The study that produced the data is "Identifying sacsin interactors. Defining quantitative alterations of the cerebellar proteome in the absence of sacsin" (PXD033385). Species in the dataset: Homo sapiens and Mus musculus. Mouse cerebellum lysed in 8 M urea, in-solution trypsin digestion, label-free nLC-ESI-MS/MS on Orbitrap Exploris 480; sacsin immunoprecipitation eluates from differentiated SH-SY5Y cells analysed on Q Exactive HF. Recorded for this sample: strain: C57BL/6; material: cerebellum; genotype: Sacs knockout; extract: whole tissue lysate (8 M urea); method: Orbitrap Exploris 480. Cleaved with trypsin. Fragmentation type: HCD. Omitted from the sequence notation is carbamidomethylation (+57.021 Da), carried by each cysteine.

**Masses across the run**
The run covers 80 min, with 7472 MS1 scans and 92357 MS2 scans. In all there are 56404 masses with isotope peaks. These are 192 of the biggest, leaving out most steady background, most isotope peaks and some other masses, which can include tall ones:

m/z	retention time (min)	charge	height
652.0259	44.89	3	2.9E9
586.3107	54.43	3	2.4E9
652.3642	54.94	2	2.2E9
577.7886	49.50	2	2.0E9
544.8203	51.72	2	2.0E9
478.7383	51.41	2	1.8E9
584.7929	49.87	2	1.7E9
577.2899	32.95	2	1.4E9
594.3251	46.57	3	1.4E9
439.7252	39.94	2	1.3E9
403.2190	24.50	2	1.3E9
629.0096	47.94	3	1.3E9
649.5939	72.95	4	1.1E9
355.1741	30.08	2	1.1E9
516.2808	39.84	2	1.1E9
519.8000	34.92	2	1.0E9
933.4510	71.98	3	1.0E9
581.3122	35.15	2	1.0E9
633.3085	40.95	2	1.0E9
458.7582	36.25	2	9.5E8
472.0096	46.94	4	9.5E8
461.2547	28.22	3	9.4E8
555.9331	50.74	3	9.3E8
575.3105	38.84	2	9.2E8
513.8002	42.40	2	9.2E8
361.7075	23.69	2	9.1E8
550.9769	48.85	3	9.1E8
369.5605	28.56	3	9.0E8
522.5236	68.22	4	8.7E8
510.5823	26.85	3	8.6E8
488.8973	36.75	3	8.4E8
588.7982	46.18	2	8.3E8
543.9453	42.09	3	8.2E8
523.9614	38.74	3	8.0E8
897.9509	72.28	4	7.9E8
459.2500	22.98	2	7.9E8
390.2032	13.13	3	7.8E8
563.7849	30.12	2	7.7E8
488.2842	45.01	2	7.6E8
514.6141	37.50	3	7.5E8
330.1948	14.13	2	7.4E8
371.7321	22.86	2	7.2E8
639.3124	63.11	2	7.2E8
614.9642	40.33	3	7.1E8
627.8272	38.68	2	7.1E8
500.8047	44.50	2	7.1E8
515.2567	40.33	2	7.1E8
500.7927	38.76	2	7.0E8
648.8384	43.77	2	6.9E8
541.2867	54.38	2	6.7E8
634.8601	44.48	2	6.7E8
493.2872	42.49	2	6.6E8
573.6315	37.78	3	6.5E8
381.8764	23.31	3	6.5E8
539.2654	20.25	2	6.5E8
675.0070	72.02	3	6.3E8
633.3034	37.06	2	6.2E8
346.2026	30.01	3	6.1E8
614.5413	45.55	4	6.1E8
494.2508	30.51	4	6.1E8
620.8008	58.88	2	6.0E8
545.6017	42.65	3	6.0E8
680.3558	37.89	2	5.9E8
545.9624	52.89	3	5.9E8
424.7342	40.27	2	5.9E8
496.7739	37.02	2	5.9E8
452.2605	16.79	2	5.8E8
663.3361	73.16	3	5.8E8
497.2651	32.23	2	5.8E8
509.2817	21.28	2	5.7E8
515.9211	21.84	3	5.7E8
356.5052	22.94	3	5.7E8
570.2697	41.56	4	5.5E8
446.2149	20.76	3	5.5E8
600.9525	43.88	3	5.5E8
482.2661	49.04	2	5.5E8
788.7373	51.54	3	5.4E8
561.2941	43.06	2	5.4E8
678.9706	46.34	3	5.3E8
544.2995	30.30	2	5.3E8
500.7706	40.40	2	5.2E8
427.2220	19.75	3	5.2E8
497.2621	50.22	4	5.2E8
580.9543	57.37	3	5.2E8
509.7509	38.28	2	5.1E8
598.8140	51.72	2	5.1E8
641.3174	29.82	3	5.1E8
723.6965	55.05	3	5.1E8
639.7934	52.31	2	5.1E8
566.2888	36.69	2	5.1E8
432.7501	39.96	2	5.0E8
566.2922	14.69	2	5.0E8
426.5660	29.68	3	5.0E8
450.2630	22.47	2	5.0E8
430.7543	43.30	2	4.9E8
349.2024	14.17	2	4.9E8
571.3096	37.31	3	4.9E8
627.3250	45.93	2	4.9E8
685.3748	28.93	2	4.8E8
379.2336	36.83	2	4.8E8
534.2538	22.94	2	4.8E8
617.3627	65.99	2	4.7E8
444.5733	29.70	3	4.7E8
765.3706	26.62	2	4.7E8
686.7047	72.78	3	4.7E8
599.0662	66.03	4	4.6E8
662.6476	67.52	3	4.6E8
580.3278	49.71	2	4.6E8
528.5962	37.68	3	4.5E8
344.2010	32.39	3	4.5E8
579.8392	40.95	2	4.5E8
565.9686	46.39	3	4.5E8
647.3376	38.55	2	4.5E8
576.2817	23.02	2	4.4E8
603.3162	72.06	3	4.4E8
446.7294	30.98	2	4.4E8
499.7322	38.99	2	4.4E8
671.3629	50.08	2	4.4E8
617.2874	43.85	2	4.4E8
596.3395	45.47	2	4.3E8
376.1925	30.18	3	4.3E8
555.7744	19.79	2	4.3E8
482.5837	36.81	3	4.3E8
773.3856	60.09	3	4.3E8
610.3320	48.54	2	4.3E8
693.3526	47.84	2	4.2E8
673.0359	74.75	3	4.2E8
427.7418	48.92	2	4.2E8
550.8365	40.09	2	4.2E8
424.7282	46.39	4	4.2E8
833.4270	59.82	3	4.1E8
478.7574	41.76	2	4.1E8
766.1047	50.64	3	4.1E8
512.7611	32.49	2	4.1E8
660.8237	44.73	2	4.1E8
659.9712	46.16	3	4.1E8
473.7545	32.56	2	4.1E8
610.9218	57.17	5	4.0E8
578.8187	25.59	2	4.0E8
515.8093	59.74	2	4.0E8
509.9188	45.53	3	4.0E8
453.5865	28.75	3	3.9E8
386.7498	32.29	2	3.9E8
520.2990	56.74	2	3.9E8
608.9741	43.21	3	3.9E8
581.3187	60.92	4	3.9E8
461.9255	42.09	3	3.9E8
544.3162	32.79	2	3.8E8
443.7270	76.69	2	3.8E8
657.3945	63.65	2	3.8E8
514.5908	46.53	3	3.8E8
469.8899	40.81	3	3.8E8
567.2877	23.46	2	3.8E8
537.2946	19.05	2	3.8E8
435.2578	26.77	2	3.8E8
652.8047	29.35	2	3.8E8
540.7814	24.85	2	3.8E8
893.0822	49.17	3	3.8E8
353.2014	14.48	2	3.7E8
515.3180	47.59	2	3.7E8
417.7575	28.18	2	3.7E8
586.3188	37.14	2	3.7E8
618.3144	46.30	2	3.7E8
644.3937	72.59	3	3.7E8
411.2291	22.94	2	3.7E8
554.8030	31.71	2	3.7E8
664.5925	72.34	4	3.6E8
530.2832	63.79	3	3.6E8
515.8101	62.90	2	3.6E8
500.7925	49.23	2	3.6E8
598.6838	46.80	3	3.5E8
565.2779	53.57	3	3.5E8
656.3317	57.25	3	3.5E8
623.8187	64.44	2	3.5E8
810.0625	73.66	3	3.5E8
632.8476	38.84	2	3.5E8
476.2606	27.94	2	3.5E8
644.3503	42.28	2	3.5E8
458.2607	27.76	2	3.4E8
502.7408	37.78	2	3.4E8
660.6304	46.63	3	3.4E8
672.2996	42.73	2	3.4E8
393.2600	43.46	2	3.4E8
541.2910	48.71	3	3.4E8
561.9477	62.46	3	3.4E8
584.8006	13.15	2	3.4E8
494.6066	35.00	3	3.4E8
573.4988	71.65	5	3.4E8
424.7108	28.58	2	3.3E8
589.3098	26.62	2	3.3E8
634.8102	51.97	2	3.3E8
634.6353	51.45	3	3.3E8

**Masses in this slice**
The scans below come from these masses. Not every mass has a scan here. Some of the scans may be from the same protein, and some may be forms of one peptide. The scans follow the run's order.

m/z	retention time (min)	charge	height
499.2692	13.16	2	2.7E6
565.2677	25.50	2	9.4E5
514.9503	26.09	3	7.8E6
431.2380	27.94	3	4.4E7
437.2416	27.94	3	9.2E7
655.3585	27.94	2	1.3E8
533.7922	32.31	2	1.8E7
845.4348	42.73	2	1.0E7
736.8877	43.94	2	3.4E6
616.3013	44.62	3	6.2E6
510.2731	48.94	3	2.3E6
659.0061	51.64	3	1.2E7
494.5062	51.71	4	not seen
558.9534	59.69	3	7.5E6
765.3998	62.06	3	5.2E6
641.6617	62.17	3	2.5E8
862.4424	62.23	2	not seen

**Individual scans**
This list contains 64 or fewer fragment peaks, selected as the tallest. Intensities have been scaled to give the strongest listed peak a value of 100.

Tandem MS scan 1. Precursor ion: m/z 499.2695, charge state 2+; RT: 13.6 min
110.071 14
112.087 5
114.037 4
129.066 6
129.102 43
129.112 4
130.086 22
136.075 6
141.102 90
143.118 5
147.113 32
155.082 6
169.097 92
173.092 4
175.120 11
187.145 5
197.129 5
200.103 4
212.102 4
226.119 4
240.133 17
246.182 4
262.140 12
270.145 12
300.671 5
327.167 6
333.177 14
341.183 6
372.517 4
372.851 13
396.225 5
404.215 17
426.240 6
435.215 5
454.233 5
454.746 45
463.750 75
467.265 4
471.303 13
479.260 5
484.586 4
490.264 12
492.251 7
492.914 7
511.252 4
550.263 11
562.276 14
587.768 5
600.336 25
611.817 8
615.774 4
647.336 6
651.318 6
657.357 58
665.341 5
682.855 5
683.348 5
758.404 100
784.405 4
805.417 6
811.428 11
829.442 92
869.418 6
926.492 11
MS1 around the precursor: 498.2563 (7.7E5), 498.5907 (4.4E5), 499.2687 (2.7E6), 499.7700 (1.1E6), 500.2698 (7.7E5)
Fragment matches: y1 at 147.11; y2 at 262.14; y3 at 333.18; y4 at 404.22; y6 at 600.34; y6 2+ at 300.67; y7 at 657.36; y8 at 758.40; y9 at 829.44; y10 at 926.49; y10 2+ at 463.75; b2 at 169.10; b3 at 240.13; b4 at 341.18; y1-H2O at 129.10; y1-NH3 at 130.09; y9-H2O at 811.43; y10-H2O 2+ at 454.75; a2 at 141.10; precursor-H2O 2+ at 490.26; int GP at 155.08; int AT at 173.09; int PV at 197.13; int PAT at 270.15; int PATG at 327.17; int PVAAD at 454.23
Interpretation: APATGPVAADK - 99%
Source protein: Potassium/sodium hyperpolarization-activated cyclic nucleotide-gated channel 1 (Hcn1, O88704)

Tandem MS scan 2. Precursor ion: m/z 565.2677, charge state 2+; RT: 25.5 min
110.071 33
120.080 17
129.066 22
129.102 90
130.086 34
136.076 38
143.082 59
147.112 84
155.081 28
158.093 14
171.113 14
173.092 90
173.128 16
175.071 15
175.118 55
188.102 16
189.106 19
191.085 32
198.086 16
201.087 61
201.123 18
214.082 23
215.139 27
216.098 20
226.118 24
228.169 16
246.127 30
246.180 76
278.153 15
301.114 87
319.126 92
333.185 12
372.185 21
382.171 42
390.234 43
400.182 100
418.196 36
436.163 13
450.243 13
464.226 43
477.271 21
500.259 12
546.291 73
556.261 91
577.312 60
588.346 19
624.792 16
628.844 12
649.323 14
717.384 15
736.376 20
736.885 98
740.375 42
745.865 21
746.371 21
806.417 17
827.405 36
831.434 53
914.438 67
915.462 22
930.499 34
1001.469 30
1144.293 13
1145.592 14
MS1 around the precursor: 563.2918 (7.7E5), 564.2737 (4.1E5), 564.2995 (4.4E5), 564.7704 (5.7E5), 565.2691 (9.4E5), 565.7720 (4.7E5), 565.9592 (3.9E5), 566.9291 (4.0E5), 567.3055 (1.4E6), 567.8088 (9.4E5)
Fragment matches: y1 at 175.12; y3 at 333.19; y4 at 464.23; y5 at 577.31; y6 at 740.38; y7 at 827.41; y8 at 914.44; y9 at 1001.47; b2 at 216.10; y1-NH3 at 158.09; b2-H2O at 198.09; a2 at 188.10; precursor-H2O 2+ at 556.26; Y immonium at 136.08
Interpretation: QSSSYLMSAR - 99%
Source protein: Neurofilament light polypeptide (Nefl, P08551)

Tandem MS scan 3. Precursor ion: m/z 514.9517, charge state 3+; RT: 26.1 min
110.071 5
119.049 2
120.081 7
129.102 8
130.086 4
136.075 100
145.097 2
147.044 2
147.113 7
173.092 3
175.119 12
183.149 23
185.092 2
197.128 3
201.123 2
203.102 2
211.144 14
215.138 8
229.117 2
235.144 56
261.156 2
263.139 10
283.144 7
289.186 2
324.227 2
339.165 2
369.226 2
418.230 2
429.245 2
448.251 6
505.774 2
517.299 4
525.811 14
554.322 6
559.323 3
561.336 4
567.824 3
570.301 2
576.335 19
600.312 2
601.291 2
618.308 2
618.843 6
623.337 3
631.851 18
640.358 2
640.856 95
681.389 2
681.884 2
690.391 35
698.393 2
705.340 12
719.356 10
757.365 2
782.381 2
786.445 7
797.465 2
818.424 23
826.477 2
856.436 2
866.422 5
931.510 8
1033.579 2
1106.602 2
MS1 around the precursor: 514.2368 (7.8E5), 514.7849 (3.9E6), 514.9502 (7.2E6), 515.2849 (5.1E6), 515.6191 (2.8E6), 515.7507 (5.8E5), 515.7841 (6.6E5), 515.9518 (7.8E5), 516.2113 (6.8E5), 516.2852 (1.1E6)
Fragment matches: y1 at 175.12; y4 at 448.25; y5 at 561.34; y6 at 698.39; y7 at 797.47; y9 2+ at 525.81; y10 2+ at 576.34; y11 2+ at 640.86; y12 2+ at 690.39; b2 at 263.14; y9-NH3 2+ at 517.30; y10-NH3 2+ at 567.82; y11-H2O 2+ at 631.85; y12-H2O 2+ at 681.39; y12-NH3 2+ at 681.88; a2 at 235.14; int IS at 201.12; int VE at 229.12; H immonium at 110.07; Y immonium at 136.08
Interpretation: YVETPRVHISSVR - 99%
Source protein: Neurofilament light polypeptide (Nefl, P08551)

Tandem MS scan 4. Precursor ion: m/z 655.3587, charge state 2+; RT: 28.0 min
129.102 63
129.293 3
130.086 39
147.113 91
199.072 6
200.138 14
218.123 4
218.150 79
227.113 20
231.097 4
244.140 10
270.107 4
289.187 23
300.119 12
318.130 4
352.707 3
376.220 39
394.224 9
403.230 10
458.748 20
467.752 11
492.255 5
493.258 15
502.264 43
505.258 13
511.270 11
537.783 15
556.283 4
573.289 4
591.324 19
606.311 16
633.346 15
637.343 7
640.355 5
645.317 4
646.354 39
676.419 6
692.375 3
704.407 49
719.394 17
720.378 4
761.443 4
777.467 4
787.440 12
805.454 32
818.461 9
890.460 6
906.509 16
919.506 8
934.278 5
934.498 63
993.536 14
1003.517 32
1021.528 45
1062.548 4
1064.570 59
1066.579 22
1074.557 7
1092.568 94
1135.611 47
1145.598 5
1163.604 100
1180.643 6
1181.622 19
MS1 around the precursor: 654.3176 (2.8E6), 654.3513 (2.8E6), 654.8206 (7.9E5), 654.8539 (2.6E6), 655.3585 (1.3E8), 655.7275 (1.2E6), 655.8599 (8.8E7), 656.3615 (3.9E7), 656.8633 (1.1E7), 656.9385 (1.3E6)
Fragment matches: y1 at 147.11; y2 at 218.15; y3 at 289.19; y4 at 376.22; y5 at 505.26; y6 at 606.31; y7 at 719.39; y8 at 818.46; y9 at 919.51; y10 at 1066.58; b2 at 244.14; b4 at 492.26; b5 at 591.32; b6 at 704.41; b6 2+ at 352.71; b7 at 805.45; b7 2+ at 403.23; b8 at 934.50; b8 2+ at 467.75; b9 at 1021.53; b9 2+ at 511.27; b10 at 1092.57; b11 at 1163.60; y1-H2O at 129.10; y1-NH3 at 130.09; y2-H2O at 200.14; b2-NH3 at 227.11; b7-H2O at 787.44; b7-H2O 2+ at 394.22; b8-H2O 2+ at 458.75; b9-H2O at 1003.52; b9-H2O 2+ at 502.26; b10-H2O at 1074.56; b10-H2O 2+ at 537.78; b11-H2O at 1145.60; a8 at 906.51; a9 at 993.54; a10 at 1064.57; a11 at 1135.61; precursor-H2O 2+ at 646.35; int TE at 231.10; int TES-H2O at 300.12; int TES at 318.13
Interpretation: SRFTVLTESAAK - 99%
Source protein: Neurofilament light polypeptide (Nefl, P08551)

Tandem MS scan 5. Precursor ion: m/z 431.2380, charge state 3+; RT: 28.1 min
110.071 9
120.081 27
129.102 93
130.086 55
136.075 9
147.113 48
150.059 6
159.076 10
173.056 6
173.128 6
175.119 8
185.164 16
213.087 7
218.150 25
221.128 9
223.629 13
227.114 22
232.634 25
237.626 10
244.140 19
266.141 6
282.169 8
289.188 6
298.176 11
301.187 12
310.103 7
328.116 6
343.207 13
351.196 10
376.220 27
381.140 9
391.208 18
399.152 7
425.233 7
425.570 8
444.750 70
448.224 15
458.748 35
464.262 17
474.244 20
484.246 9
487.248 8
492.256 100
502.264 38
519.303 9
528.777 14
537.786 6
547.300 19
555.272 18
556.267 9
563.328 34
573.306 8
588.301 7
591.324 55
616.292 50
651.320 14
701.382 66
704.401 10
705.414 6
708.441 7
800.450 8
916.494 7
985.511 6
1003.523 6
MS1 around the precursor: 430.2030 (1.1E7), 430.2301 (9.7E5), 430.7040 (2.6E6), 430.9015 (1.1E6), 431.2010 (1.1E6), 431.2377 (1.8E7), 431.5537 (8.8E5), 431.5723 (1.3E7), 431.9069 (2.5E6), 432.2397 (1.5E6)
Against scan 4, the neutral mass is about 18.01 Da lighter. Shared peaks include scan 4's b2, b4, b5, b6, y1, y2, y3 and y4. Shifted by that mass, divided by the ion's charge: scan 4's b8 to 916.49, b8 2+ to 458.75, b9 to 1003.52, b9 2+ to 502.26, y6 to 588.30.
Fragment matches: y1 at 147.11; y2 at 218.15; y3 at 289.19; y4 at 376.22; y6 at 588.30; y7 at 701.38; y7 2+ at 351.20; y8 at 800.45; b2 at 244.14; b3 at 391.21; b4 at 492.26; b5 at 591.32; b6 at 704.40; b8 at 916.49; b8 2+ at 458.75; b9 at 1003.52; b9 2+ at 502.26; b10 2+ at 537.79; b11 2+ at 573.31; y1-H2O at 129.10; y1-NH3 at 130.09; y5-H2O at 487.25; b2-NH3 at 227.11; b4-H2O at 474.24; b4-H2O 2+ at 237.63; b9-H2O at 985.51; b10-H2O 2+ at 528.78; a4 at 464.26; a5 at 563.33; precursor-H2O 3+ at 425.23; precursor-NH3 3+ at 425.57; int SA at 159.08; int T[Dehydrated]E at 213.09; F immonium at 120.08
Interpretation: SRFTVLT[Dehydrated]ESAAK - 65%; or SRFTVLTE[Dehydrated]SAAK - 25%
Positional isomers that this scan does not fully resolve.
Source protein: Neurofilament light polypeptide (Nefl, P08551)

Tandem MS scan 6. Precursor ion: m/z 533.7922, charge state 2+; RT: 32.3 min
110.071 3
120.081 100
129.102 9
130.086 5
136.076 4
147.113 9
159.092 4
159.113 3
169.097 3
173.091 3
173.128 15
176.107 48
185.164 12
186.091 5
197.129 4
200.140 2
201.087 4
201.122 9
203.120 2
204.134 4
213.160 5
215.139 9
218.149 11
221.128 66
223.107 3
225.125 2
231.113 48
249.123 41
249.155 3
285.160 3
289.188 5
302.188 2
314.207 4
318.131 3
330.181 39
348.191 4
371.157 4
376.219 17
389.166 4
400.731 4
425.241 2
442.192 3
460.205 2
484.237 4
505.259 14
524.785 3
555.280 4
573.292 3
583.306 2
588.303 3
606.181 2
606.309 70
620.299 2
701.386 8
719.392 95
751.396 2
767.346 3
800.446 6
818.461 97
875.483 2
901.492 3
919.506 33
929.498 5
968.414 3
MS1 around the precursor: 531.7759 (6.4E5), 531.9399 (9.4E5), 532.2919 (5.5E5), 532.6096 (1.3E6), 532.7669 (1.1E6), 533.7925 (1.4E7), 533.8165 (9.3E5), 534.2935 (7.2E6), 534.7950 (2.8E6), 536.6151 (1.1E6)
Relative to scan 4, this peptide measures about 243.13 Da lighter. The peaks in common include scan 4's y2, y3, y4, y5, y6, y7, y8 and y9. Moved by the same mass: scan 4's b4 to 249.12 (b2 here), b5 to 348.19 (b3 here).
Fragment matches: y1 at 147.11; y2 at 218.15; y3 at 289.19; y4 at 376.22; y5 at 505.26; y6 at 606.31; y7 at 719.39; y8 at 818.46; y9 at 919.51; b2 at 249.12; b3 at 348.19; y1-H2O at 129.10; y1-NH3 at 130.09; y2-H2O at 200.14; y2-NH3 at 201.12; y6-H2O at 588.30; y7-H2O at 701.39; y8-H2O at 800.45; y8-H2O 2+ at 400.73; y9-H2O at 901.49; b2-H2O at 231.11; b3-H2O at 330.18; a2 at 221.13; precursor-H2O 2+ at 524.79; int VL-CO at 185.16; int LT-H2O at 197.13; int VL at 213.16; int LT at 215.14; int TVL at 314.21; int TES at 318.13; int TESA at 389.17; F immonium at 120.08
Interpretation: FTVLTESAAK - 99%
Source protein: Neurofilament light polypeptide (Nefl, P08551)

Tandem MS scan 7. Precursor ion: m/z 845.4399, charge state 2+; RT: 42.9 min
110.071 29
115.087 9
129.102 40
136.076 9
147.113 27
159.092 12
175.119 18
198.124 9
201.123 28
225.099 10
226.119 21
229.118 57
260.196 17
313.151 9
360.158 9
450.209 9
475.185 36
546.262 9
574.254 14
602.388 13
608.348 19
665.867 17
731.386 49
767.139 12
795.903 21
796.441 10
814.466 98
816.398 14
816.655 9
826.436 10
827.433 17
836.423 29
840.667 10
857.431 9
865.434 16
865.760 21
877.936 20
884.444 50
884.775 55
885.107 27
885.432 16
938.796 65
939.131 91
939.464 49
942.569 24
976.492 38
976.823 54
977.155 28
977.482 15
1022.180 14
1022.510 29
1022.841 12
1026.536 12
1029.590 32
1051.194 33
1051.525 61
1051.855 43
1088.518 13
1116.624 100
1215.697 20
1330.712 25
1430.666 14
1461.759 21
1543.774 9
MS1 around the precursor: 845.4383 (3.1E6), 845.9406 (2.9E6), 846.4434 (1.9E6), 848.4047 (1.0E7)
Fragment matches: y1 at 147.11; y2 at 260.20; y6 at 602.39; y8 at 814.47; y9 at 942.57; y10 at 1029.59; y11 at 1116.62; y12 at 1215.70; y12 2+ at 608.35; y13 at 1330.71; y13 2+ at 665.87; y14 at 1461.76; y14 2+ at 731.39; y15 2+ at 795.90; b2 at 229.12; b3 at 360.16; b4 at 475.19; b5 at 574.25; b14 at 1430.67; b15 at 1543.77; y1-H2O at 129.10; a2 at 201.12; a5 at 546.26; precursor-H2O 2+ at 836.42
Interpretation: VEMDVSSKPDLSAALK - 99%
Source protein: Neurofilament light polypeptide (Nefl, P08551)

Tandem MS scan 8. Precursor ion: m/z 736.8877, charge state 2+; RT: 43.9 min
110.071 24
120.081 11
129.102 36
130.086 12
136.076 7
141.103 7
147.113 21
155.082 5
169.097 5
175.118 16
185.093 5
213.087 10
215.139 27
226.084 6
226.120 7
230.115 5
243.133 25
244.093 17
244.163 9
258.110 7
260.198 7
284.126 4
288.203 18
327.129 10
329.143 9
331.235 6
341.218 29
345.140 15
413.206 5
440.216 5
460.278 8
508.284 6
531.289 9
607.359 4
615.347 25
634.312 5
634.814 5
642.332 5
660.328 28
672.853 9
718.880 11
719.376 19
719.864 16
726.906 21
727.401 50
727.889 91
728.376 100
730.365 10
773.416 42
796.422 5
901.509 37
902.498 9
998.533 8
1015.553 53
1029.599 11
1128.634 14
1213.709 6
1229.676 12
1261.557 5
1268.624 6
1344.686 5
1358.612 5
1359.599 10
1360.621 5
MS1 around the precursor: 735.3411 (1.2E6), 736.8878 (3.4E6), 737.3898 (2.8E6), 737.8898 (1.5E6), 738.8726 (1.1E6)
Fragment matches: y1 at 175.12; y2 at 288.20; y4 at 531.29; y5 at 660.33; y6 at 773.42; y7 at 901.51; y8 at 1015.55; y8 2+ at 508.28; y9 at 1128.63; y10 at 1229.68; y10 2+ at 615.35; y11 2+ at 672.85; b2 at 244.09; b3 at 345.14; y8-NH3 at 998.53; b2-H2O at 226.08; b3-H2O at 327.13; b4-H2O at 440.22; b7-NH3 at 796.42; precursor-H2O 2+ at 727.89; precursor-NH3 2+ at 728.38; int TI at 215.14; int LE at 243.13
Interpretation: QDTINKLENELR - 99%
Source protein: Neurofilament light polypeptide (Nefl, P08551)

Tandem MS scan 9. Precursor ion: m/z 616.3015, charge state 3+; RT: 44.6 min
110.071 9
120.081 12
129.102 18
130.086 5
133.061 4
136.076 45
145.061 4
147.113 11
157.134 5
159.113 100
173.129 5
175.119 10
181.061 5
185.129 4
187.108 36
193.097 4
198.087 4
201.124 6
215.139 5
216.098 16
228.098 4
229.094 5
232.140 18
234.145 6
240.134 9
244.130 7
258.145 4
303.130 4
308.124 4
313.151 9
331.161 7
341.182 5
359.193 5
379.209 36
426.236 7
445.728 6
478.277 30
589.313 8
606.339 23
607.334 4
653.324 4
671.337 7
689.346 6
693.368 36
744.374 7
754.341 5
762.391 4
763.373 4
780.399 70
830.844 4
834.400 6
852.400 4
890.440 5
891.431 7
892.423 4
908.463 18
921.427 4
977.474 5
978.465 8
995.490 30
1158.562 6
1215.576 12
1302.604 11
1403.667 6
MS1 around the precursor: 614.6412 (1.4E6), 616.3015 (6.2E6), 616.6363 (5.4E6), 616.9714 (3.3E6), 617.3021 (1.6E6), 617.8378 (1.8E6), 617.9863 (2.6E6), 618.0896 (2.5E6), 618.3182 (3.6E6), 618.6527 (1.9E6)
Fragment matches: y1 at 175.12; y2 at 232.14; y3 at 379.21; y4 at 478.28; y5 at 606.34; y6 at 693.37; y7 at 780.40; y8 at 908.46; y9 at 995.49; y10 at 1158.56; y11 at 1215.58; y12 at 1302.60; y13 at 1403.67; b2 at 187.11; b3 at 244.13; b4 at 331.16; b8 at 689.35; y5-NH3 at 589.31; y7-H2O at 762.39; y7-NH3 at 763.37; y8-H2O at 890.44; y8-NH3 at 891.43; y8-H2O 2+ at 445.73; y9-H2O at 977.47; y9-NH3 at 978.47; b4-H2O at 313.15; b5-H2O at 426.24; b8-H2O at 671.34; b9-H2O at 834.40; b10-H2O at 921.43; a2 at 159.11; int GS at 145.06; int SI-CO at 173.13; int SQ-H2O at 198.09; int SI at 201.12; int IT at 215.14; int SQ at 216.10; int GSI-H2O at 240.13; int GSI at 258.15; int SQS at 303.13; int SGY at 308.12; int GSIT at 359.19; F immonium at 120.08; Y immonium at 136.08
Interpretation: SVGSITSGYSQSSQVFGR - 99%
Source protein: Neurofilament light polypeptide (Nefl, P08551)

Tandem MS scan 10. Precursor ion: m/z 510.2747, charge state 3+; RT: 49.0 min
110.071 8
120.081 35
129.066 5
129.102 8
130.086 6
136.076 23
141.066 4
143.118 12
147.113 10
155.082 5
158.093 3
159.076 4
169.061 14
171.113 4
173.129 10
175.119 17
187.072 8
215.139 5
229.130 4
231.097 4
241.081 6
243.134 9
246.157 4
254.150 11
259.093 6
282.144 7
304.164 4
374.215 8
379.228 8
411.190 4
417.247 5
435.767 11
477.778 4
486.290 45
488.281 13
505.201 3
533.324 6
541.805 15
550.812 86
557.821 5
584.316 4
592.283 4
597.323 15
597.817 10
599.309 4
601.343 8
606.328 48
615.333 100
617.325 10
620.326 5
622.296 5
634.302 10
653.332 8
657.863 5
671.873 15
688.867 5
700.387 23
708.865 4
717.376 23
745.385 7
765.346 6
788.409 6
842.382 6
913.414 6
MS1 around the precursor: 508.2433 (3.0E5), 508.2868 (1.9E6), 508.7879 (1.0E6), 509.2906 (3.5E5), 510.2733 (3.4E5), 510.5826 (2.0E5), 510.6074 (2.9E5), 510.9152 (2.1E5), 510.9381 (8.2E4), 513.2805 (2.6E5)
Fragment matches: y1 at 175.12; y2 at 246.16; y3 at 374.22; y5 at 601.34; y6 2+ at 379.23; y7 2+ at 435.77; y8 2+ at 486.29; y9 2+ at 550.81; y10 2+ at 615.33; y11 2+ at 671.87; y12 2+ at 700.39; b2 at 187.07; y1-NH3 at 158.09; y2-NH3 at 229.13; y5-NH3 at 584.32; y8-NH3 2+ at 477.78; y9-H2O 2+ at 541.81; y10-H2O 2+ at 606.33; b2-H2O at 169.06; b3-H2O at 282.14; b4-H2O at 411.19; a2 at 159.08; int GL-CO at 143.12; int GL at 171.11; int TL at 215.14; int ET at 231.10; int EE-H2O at 241.08; int LE at 243.13; int EE at 259.09
Interpretation: EGLEETLRNLQAR - 99%
Source protein: Neurofilament light polypeptide (Nefl, P08551)

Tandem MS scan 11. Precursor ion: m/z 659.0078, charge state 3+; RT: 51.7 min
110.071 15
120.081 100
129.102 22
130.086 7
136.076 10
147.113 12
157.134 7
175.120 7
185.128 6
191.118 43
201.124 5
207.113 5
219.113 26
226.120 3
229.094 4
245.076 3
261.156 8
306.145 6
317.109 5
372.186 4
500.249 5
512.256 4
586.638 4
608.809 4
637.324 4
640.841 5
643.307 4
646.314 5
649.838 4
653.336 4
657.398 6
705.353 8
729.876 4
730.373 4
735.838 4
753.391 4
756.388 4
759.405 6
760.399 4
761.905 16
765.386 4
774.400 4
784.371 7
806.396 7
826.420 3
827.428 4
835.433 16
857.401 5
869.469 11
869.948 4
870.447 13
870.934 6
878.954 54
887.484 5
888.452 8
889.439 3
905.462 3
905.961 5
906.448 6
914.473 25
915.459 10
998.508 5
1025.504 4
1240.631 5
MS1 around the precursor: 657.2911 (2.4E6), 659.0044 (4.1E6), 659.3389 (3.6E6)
Fragment matches: y1 at 147.11; y2 at 261.16; y5 at 646.31; y6 at 759.41; y7 at 888.45; y8 at 1025.50; y10 2+ at 640.84; y11 2+ at 705.35; y12 2+ at 761.91; y13 2+ at 835.43; y14 2+ at 878.95; y15 2+ at 914.47; b2 at 219.11; b3 at 306.15; b10 2+ at 608.81; b12 2+ at 729.88; y1-H2O at 129.10; y1-NH3 at 130.09; y3-NH3 at 372.19; y4-NH3 at 500.25; y12-NH3 2+ at 753.39; y13-H2O 2+ at 826.42; y14-H2O 2+ at 869.95; y15-H2O 2+ at 905.46; b15-H2O 2+ at 905.96; b15-NH3 2+ at 906.45; a2 at 191.12; precursor-NH3 3+ at 653.34; H immonium at 110.07; F immonium at 120.08; b12 2+ 13C at 730.37
Interpretation: FASFIERVHELEQQNK - 99%
Source protein: Neurofilament light polypeptide (Nefl, P08551)

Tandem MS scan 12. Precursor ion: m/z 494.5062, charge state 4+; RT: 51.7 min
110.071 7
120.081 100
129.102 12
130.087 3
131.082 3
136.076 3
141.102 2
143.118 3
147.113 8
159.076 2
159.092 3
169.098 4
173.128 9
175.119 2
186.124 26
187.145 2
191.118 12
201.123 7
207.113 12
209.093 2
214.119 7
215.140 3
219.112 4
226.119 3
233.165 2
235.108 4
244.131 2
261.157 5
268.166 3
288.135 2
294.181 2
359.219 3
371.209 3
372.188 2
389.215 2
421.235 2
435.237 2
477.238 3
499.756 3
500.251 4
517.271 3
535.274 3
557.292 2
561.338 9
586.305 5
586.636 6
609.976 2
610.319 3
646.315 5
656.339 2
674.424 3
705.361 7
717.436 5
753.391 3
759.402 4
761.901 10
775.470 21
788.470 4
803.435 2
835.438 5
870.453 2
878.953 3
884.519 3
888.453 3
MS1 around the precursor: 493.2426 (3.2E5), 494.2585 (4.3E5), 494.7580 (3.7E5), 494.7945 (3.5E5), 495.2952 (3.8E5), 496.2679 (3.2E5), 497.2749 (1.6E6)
The same neutral mass as scan 11, at another charge and at about the same time. Recurring here: that scan's y2, y5, y6, y7, y11 2+, y12 2+, y13 2+ and y14 2+.
Fragment matches: y1 at 147.11; y2 at 261.16; y2 2+ at 131.08; y3 at 389.22; y4 at 517.27; y5 at 646.32; y6 at 759.40; y7 at 888.45; y11 2+ at 705.36; y12 2+ at 761.90; y13 2+ at 835.44; y13 3+ at 557.29; y14 2+ at 878.95; y14 3+ at 586.31; y15 3+ at 609.98; b2 at 219.11; y1-H2O at 129.10; y1-NH3 at 130.09; y2-NH3 at 244.13; y3-NH3 at 372.19; y4-NH3 at 500.25; y12-NH3 2+ at 753.39; b3-H2O at 288.14; b11-H2O 2+ at 656.34; a2 at 191.12; int AS at 159.08; int SF-CO at 207.11; int SF at 235.11; int SFIE at 477.24; H immonium at 110.07; F immonium at 120.08; y14 3+ 13C at 586.64
Interpretation: FASFIERVHELEQQNK - 99%
Source protein: Neurofilament light polypeptide (Nefl, P08551)

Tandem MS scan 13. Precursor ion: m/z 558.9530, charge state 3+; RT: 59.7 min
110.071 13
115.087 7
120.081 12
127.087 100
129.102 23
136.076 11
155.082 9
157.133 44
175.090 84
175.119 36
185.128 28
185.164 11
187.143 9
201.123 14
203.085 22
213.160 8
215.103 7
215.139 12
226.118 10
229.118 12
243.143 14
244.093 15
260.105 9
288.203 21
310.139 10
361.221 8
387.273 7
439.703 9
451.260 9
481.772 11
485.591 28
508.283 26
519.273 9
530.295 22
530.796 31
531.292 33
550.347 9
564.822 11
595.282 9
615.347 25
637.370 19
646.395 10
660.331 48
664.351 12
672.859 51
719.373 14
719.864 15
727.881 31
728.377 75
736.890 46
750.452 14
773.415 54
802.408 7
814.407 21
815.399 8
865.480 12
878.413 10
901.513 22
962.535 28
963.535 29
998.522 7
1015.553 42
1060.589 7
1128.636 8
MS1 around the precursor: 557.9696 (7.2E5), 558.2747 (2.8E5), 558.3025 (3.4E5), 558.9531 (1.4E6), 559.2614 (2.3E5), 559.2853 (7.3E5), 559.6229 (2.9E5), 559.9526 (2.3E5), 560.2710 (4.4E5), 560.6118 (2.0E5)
Compared with scan 8, this peptide measures about 202.08 Da heavier. The peaks in common include scan 8's y5, y6, y7, y8, y8 2+, y9, y10 2+ and y11 2+.
Fragment matches: y1 at 175.12; y2 at 288.20; y4 at 531.29; y5 at 660.33; y6 at 773.42; y7 at 901.51; y7 2+ at 451.26; y8 at 1015.55; y8 2+ at 508.28; y9 at 1128.64; y9 2+ at 564.82; y10 2+ at 615.35; y11 2+ at 672.86; y12 2+ at 736.89; y13 2+ at 802.41; b2 at 203.09; y8-NH3 at 998.52; y11-NH3 2+ at 664.35; y12-H2O 2+ at 727.88; y12-NH3 2+ at 728.38; a2 at 175.09; int TI-CO at 187.14; int TI at 215.14; int NK at 243.14; int QD at 244.09; int MQ at 260.11
Interpretation: AMQDTINKLENELR - 99%
Source protein: Neurofilament light polypeptide (Nefl, P08551)

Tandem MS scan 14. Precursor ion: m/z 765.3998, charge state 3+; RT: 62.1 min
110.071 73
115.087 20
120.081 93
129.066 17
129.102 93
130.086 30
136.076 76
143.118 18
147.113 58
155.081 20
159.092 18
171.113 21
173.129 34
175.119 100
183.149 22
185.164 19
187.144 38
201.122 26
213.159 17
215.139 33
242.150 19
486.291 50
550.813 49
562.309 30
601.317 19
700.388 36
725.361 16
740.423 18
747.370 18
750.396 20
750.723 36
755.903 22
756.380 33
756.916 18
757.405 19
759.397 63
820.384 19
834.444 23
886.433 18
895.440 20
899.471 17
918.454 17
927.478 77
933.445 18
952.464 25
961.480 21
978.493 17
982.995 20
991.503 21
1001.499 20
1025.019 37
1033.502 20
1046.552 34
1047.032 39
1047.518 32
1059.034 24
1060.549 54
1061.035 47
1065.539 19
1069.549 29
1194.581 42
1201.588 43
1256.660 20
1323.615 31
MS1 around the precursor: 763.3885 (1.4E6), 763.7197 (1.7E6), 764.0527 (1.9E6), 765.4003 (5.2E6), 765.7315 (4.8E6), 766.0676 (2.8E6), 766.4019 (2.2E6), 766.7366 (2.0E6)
Compared with scan 10, this peptide measures about 765.38 Da heavier. The peaks in common include that scan's y1, y8 2+, y9 2+ and y12 2+. Moved by the same mass: that scan's b2 to 952.46 (b9 here).
Fragment matches: y1 at 175.12; y8 2+ at 486.29; y9 2+ at 550.81; y12 2+ at 700.39; b8 at 895.44; b9 at 952.46; b10 at 1065.54; b11 at 1194.58; b12 at 1323.62; b18 2+ at 1025.02; b19 2+ at 1060.55; y6-NH3 at 740.42; y13-H2O 2+ at 755.90; y13-NH3 2+ at 756.38; y14-NH3 2+ at 834.44; y16-NH3 2+ at 927.48; y17-NH3 2+ at 991.50; b10-H2O at 1047.52; a2 at 155.08; precursor-H2O 3+ at 759.40
Interpretation: [Gln->pyro-Glu]-QALQGEREGLEETLRNLQAR - 90%
Source protein: Neurofilament light polypeptide (Nefl, P08551)

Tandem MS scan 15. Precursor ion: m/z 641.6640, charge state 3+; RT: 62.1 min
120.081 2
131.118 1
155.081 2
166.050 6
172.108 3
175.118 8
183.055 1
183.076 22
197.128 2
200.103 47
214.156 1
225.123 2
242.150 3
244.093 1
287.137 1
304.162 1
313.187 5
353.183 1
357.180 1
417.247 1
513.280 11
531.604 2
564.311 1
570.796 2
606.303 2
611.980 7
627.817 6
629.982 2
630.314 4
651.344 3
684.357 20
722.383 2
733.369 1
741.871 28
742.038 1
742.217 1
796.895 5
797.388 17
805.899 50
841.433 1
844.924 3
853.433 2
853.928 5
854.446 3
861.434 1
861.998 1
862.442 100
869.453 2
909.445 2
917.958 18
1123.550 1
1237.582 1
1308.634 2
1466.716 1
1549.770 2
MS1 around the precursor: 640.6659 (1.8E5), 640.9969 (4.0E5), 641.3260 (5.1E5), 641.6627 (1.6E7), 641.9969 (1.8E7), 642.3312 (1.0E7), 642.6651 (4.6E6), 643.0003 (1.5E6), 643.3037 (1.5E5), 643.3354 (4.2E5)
Fragment matches: y1 at 175.12; y2 at 304.16; y3 at 417.25; y4 at 564.31; y5 at 651.34; y6 at 722.38; y7 at 869.45; y8 2+ at 513.28; y9 2+ at 570.80; y10 2+ at 627.82; y11 2+ at 684.36; y12 2+ at 741.87; y13 2+ at 805.90; y14 2+ at 862.44; b2 at 200.10; b3 at 313.19; y2-NH3 at 287.14; y6-NH3 2+ at 353.18; y9-NH3 at 1123.55; y13-H2O 2+ at 796.90; y13-NH3 2+ at 797.39; y14-H2O 2+ at 853.43; y14-NH3 2+ at 853.93; y15-NH3 2+ at 917.96; b2-NH3 at 183.08; a2 at 172.11; int QL-CO at 214.16; int QL at 242.15; int QD at 244.09; int LQD at 357.18; F immonium at 120.08
Interpretation: AQLQDLNDRFASFIER - 99%
Source protein: Neurofilament light polypeptide (Nefl, P08551)

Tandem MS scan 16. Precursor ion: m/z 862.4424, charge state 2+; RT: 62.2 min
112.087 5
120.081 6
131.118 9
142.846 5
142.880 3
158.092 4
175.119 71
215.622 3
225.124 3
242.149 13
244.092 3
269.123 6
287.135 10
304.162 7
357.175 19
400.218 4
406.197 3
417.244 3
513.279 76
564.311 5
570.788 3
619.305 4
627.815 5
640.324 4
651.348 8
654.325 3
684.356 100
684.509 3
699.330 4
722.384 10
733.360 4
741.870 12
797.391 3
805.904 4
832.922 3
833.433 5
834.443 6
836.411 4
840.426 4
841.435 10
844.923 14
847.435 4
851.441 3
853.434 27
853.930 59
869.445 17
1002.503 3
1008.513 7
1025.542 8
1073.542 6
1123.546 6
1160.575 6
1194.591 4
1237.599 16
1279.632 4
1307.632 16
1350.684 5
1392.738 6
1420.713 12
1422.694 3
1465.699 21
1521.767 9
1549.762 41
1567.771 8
Relative to scan 15, this peptide measures about 199.10 Da lighter. The peaks in common include scan 15's y6, y7, y8 2+, y9 2+, y10 2+, y11 2+, y12 2+ and y13 2+.
Fragment matches: y1 at 175.12; y2 at 304.16; y3 at 417.24; y4 at 564.31; y5 at 651.35; y6 at 722.38; y7 at 869.45; y8 at 1025.54; y8 2+ at 513.28; y9 2+ at 570.79; y10 2+ at 627.82; y11 2+ at 684.36; y12 2+ at 741.87; y13 2+ at 805.90; b2 at 242.15; b3 at 357.18; b6 at 699.33; b8 at 1002.50; b9 at 1073.54; b10 at 1160.58; b11 at 1307.63; b11 2+ at 654.33; b12 at 1420.71; b13 at 1549.76; y1-NH3 at 158.09; y2-NH3 at 287.14; y3-NH3 at 400.22; y7-H2O at 851.44; y8-NH3 at 1008.51; y9-NH3 at 1123.55; y10-NH3 at 1237.60; y10-NH3 2+ at 619.31; y11-NH3 at 1350.68; y12-NH3 at 1465.70; y12-NH3 2+ at 733.36; y13-NH3 2+ at 797.39; b2-NH3 at 225.12; a11 at 1279.63; a13 at 1521.77; precursor-H2O 2+ at 853.43; precursor-NH3 2+ at 853.93; int QD at 244.09; R-NH3 immonium at 112.09; F immonium at 120.08
Interpretation: LQDLNDRFASFIER - 99%
Source protein: Neurofilament light polypeptide (Nefl, P08551)

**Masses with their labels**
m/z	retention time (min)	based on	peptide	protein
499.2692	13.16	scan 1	APATGPVAADK	Hcn1
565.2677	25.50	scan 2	QSSSYLMSAR	Nefl
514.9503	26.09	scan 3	YVETPRVHISSVR	Nefl
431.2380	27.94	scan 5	SRFTVLT[Dehydrated]ESAAK (site uncertain)	Nefl
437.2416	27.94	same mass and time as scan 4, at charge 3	SRFTVLTESAAK	Nefl
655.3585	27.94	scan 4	SRFTVLTESAAK	Nefl
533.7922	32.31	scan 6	FTVLTESAAK	Nefl
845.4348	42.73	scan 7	VEMDVSSKPDLSAALK	Nefl
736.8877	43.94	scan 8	QDTINKLENELR	Nefl
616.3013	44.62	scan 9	SVGSITSGYSQSSQVFGR	Nefl
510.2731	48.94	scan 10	EGLEETLRNLQAR	Nefl
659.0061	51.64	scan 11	FASFIERVHELEQQNK	Nefl
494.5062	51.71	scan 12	FASFIERVHELEQQNK	Nefl
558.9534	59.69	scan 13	AMQDTINKLENELR	Nefl
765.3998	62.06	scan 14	[Gln->pyro-Glu]-QALQGEREGLEETLRNLQAR	Nefl
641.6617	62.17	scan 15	AQLQDLNDRFASFIER	Nefl
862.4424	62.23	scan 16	LQDLNDRFASFIER	Nefl

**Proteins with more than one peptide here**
- Scans 2, 3, 4, 5, 6, 7, 8, 9, 10, 11, 12, 13, 14, 15 and 16: 13 peptides of Neurofilament light polypeptide (Nefl, P08551). These scans cover residues 18-30, 92-116, 158-177, 245-260, 283-294, 347-360, 405-422 and 429-438 of its 543 residues.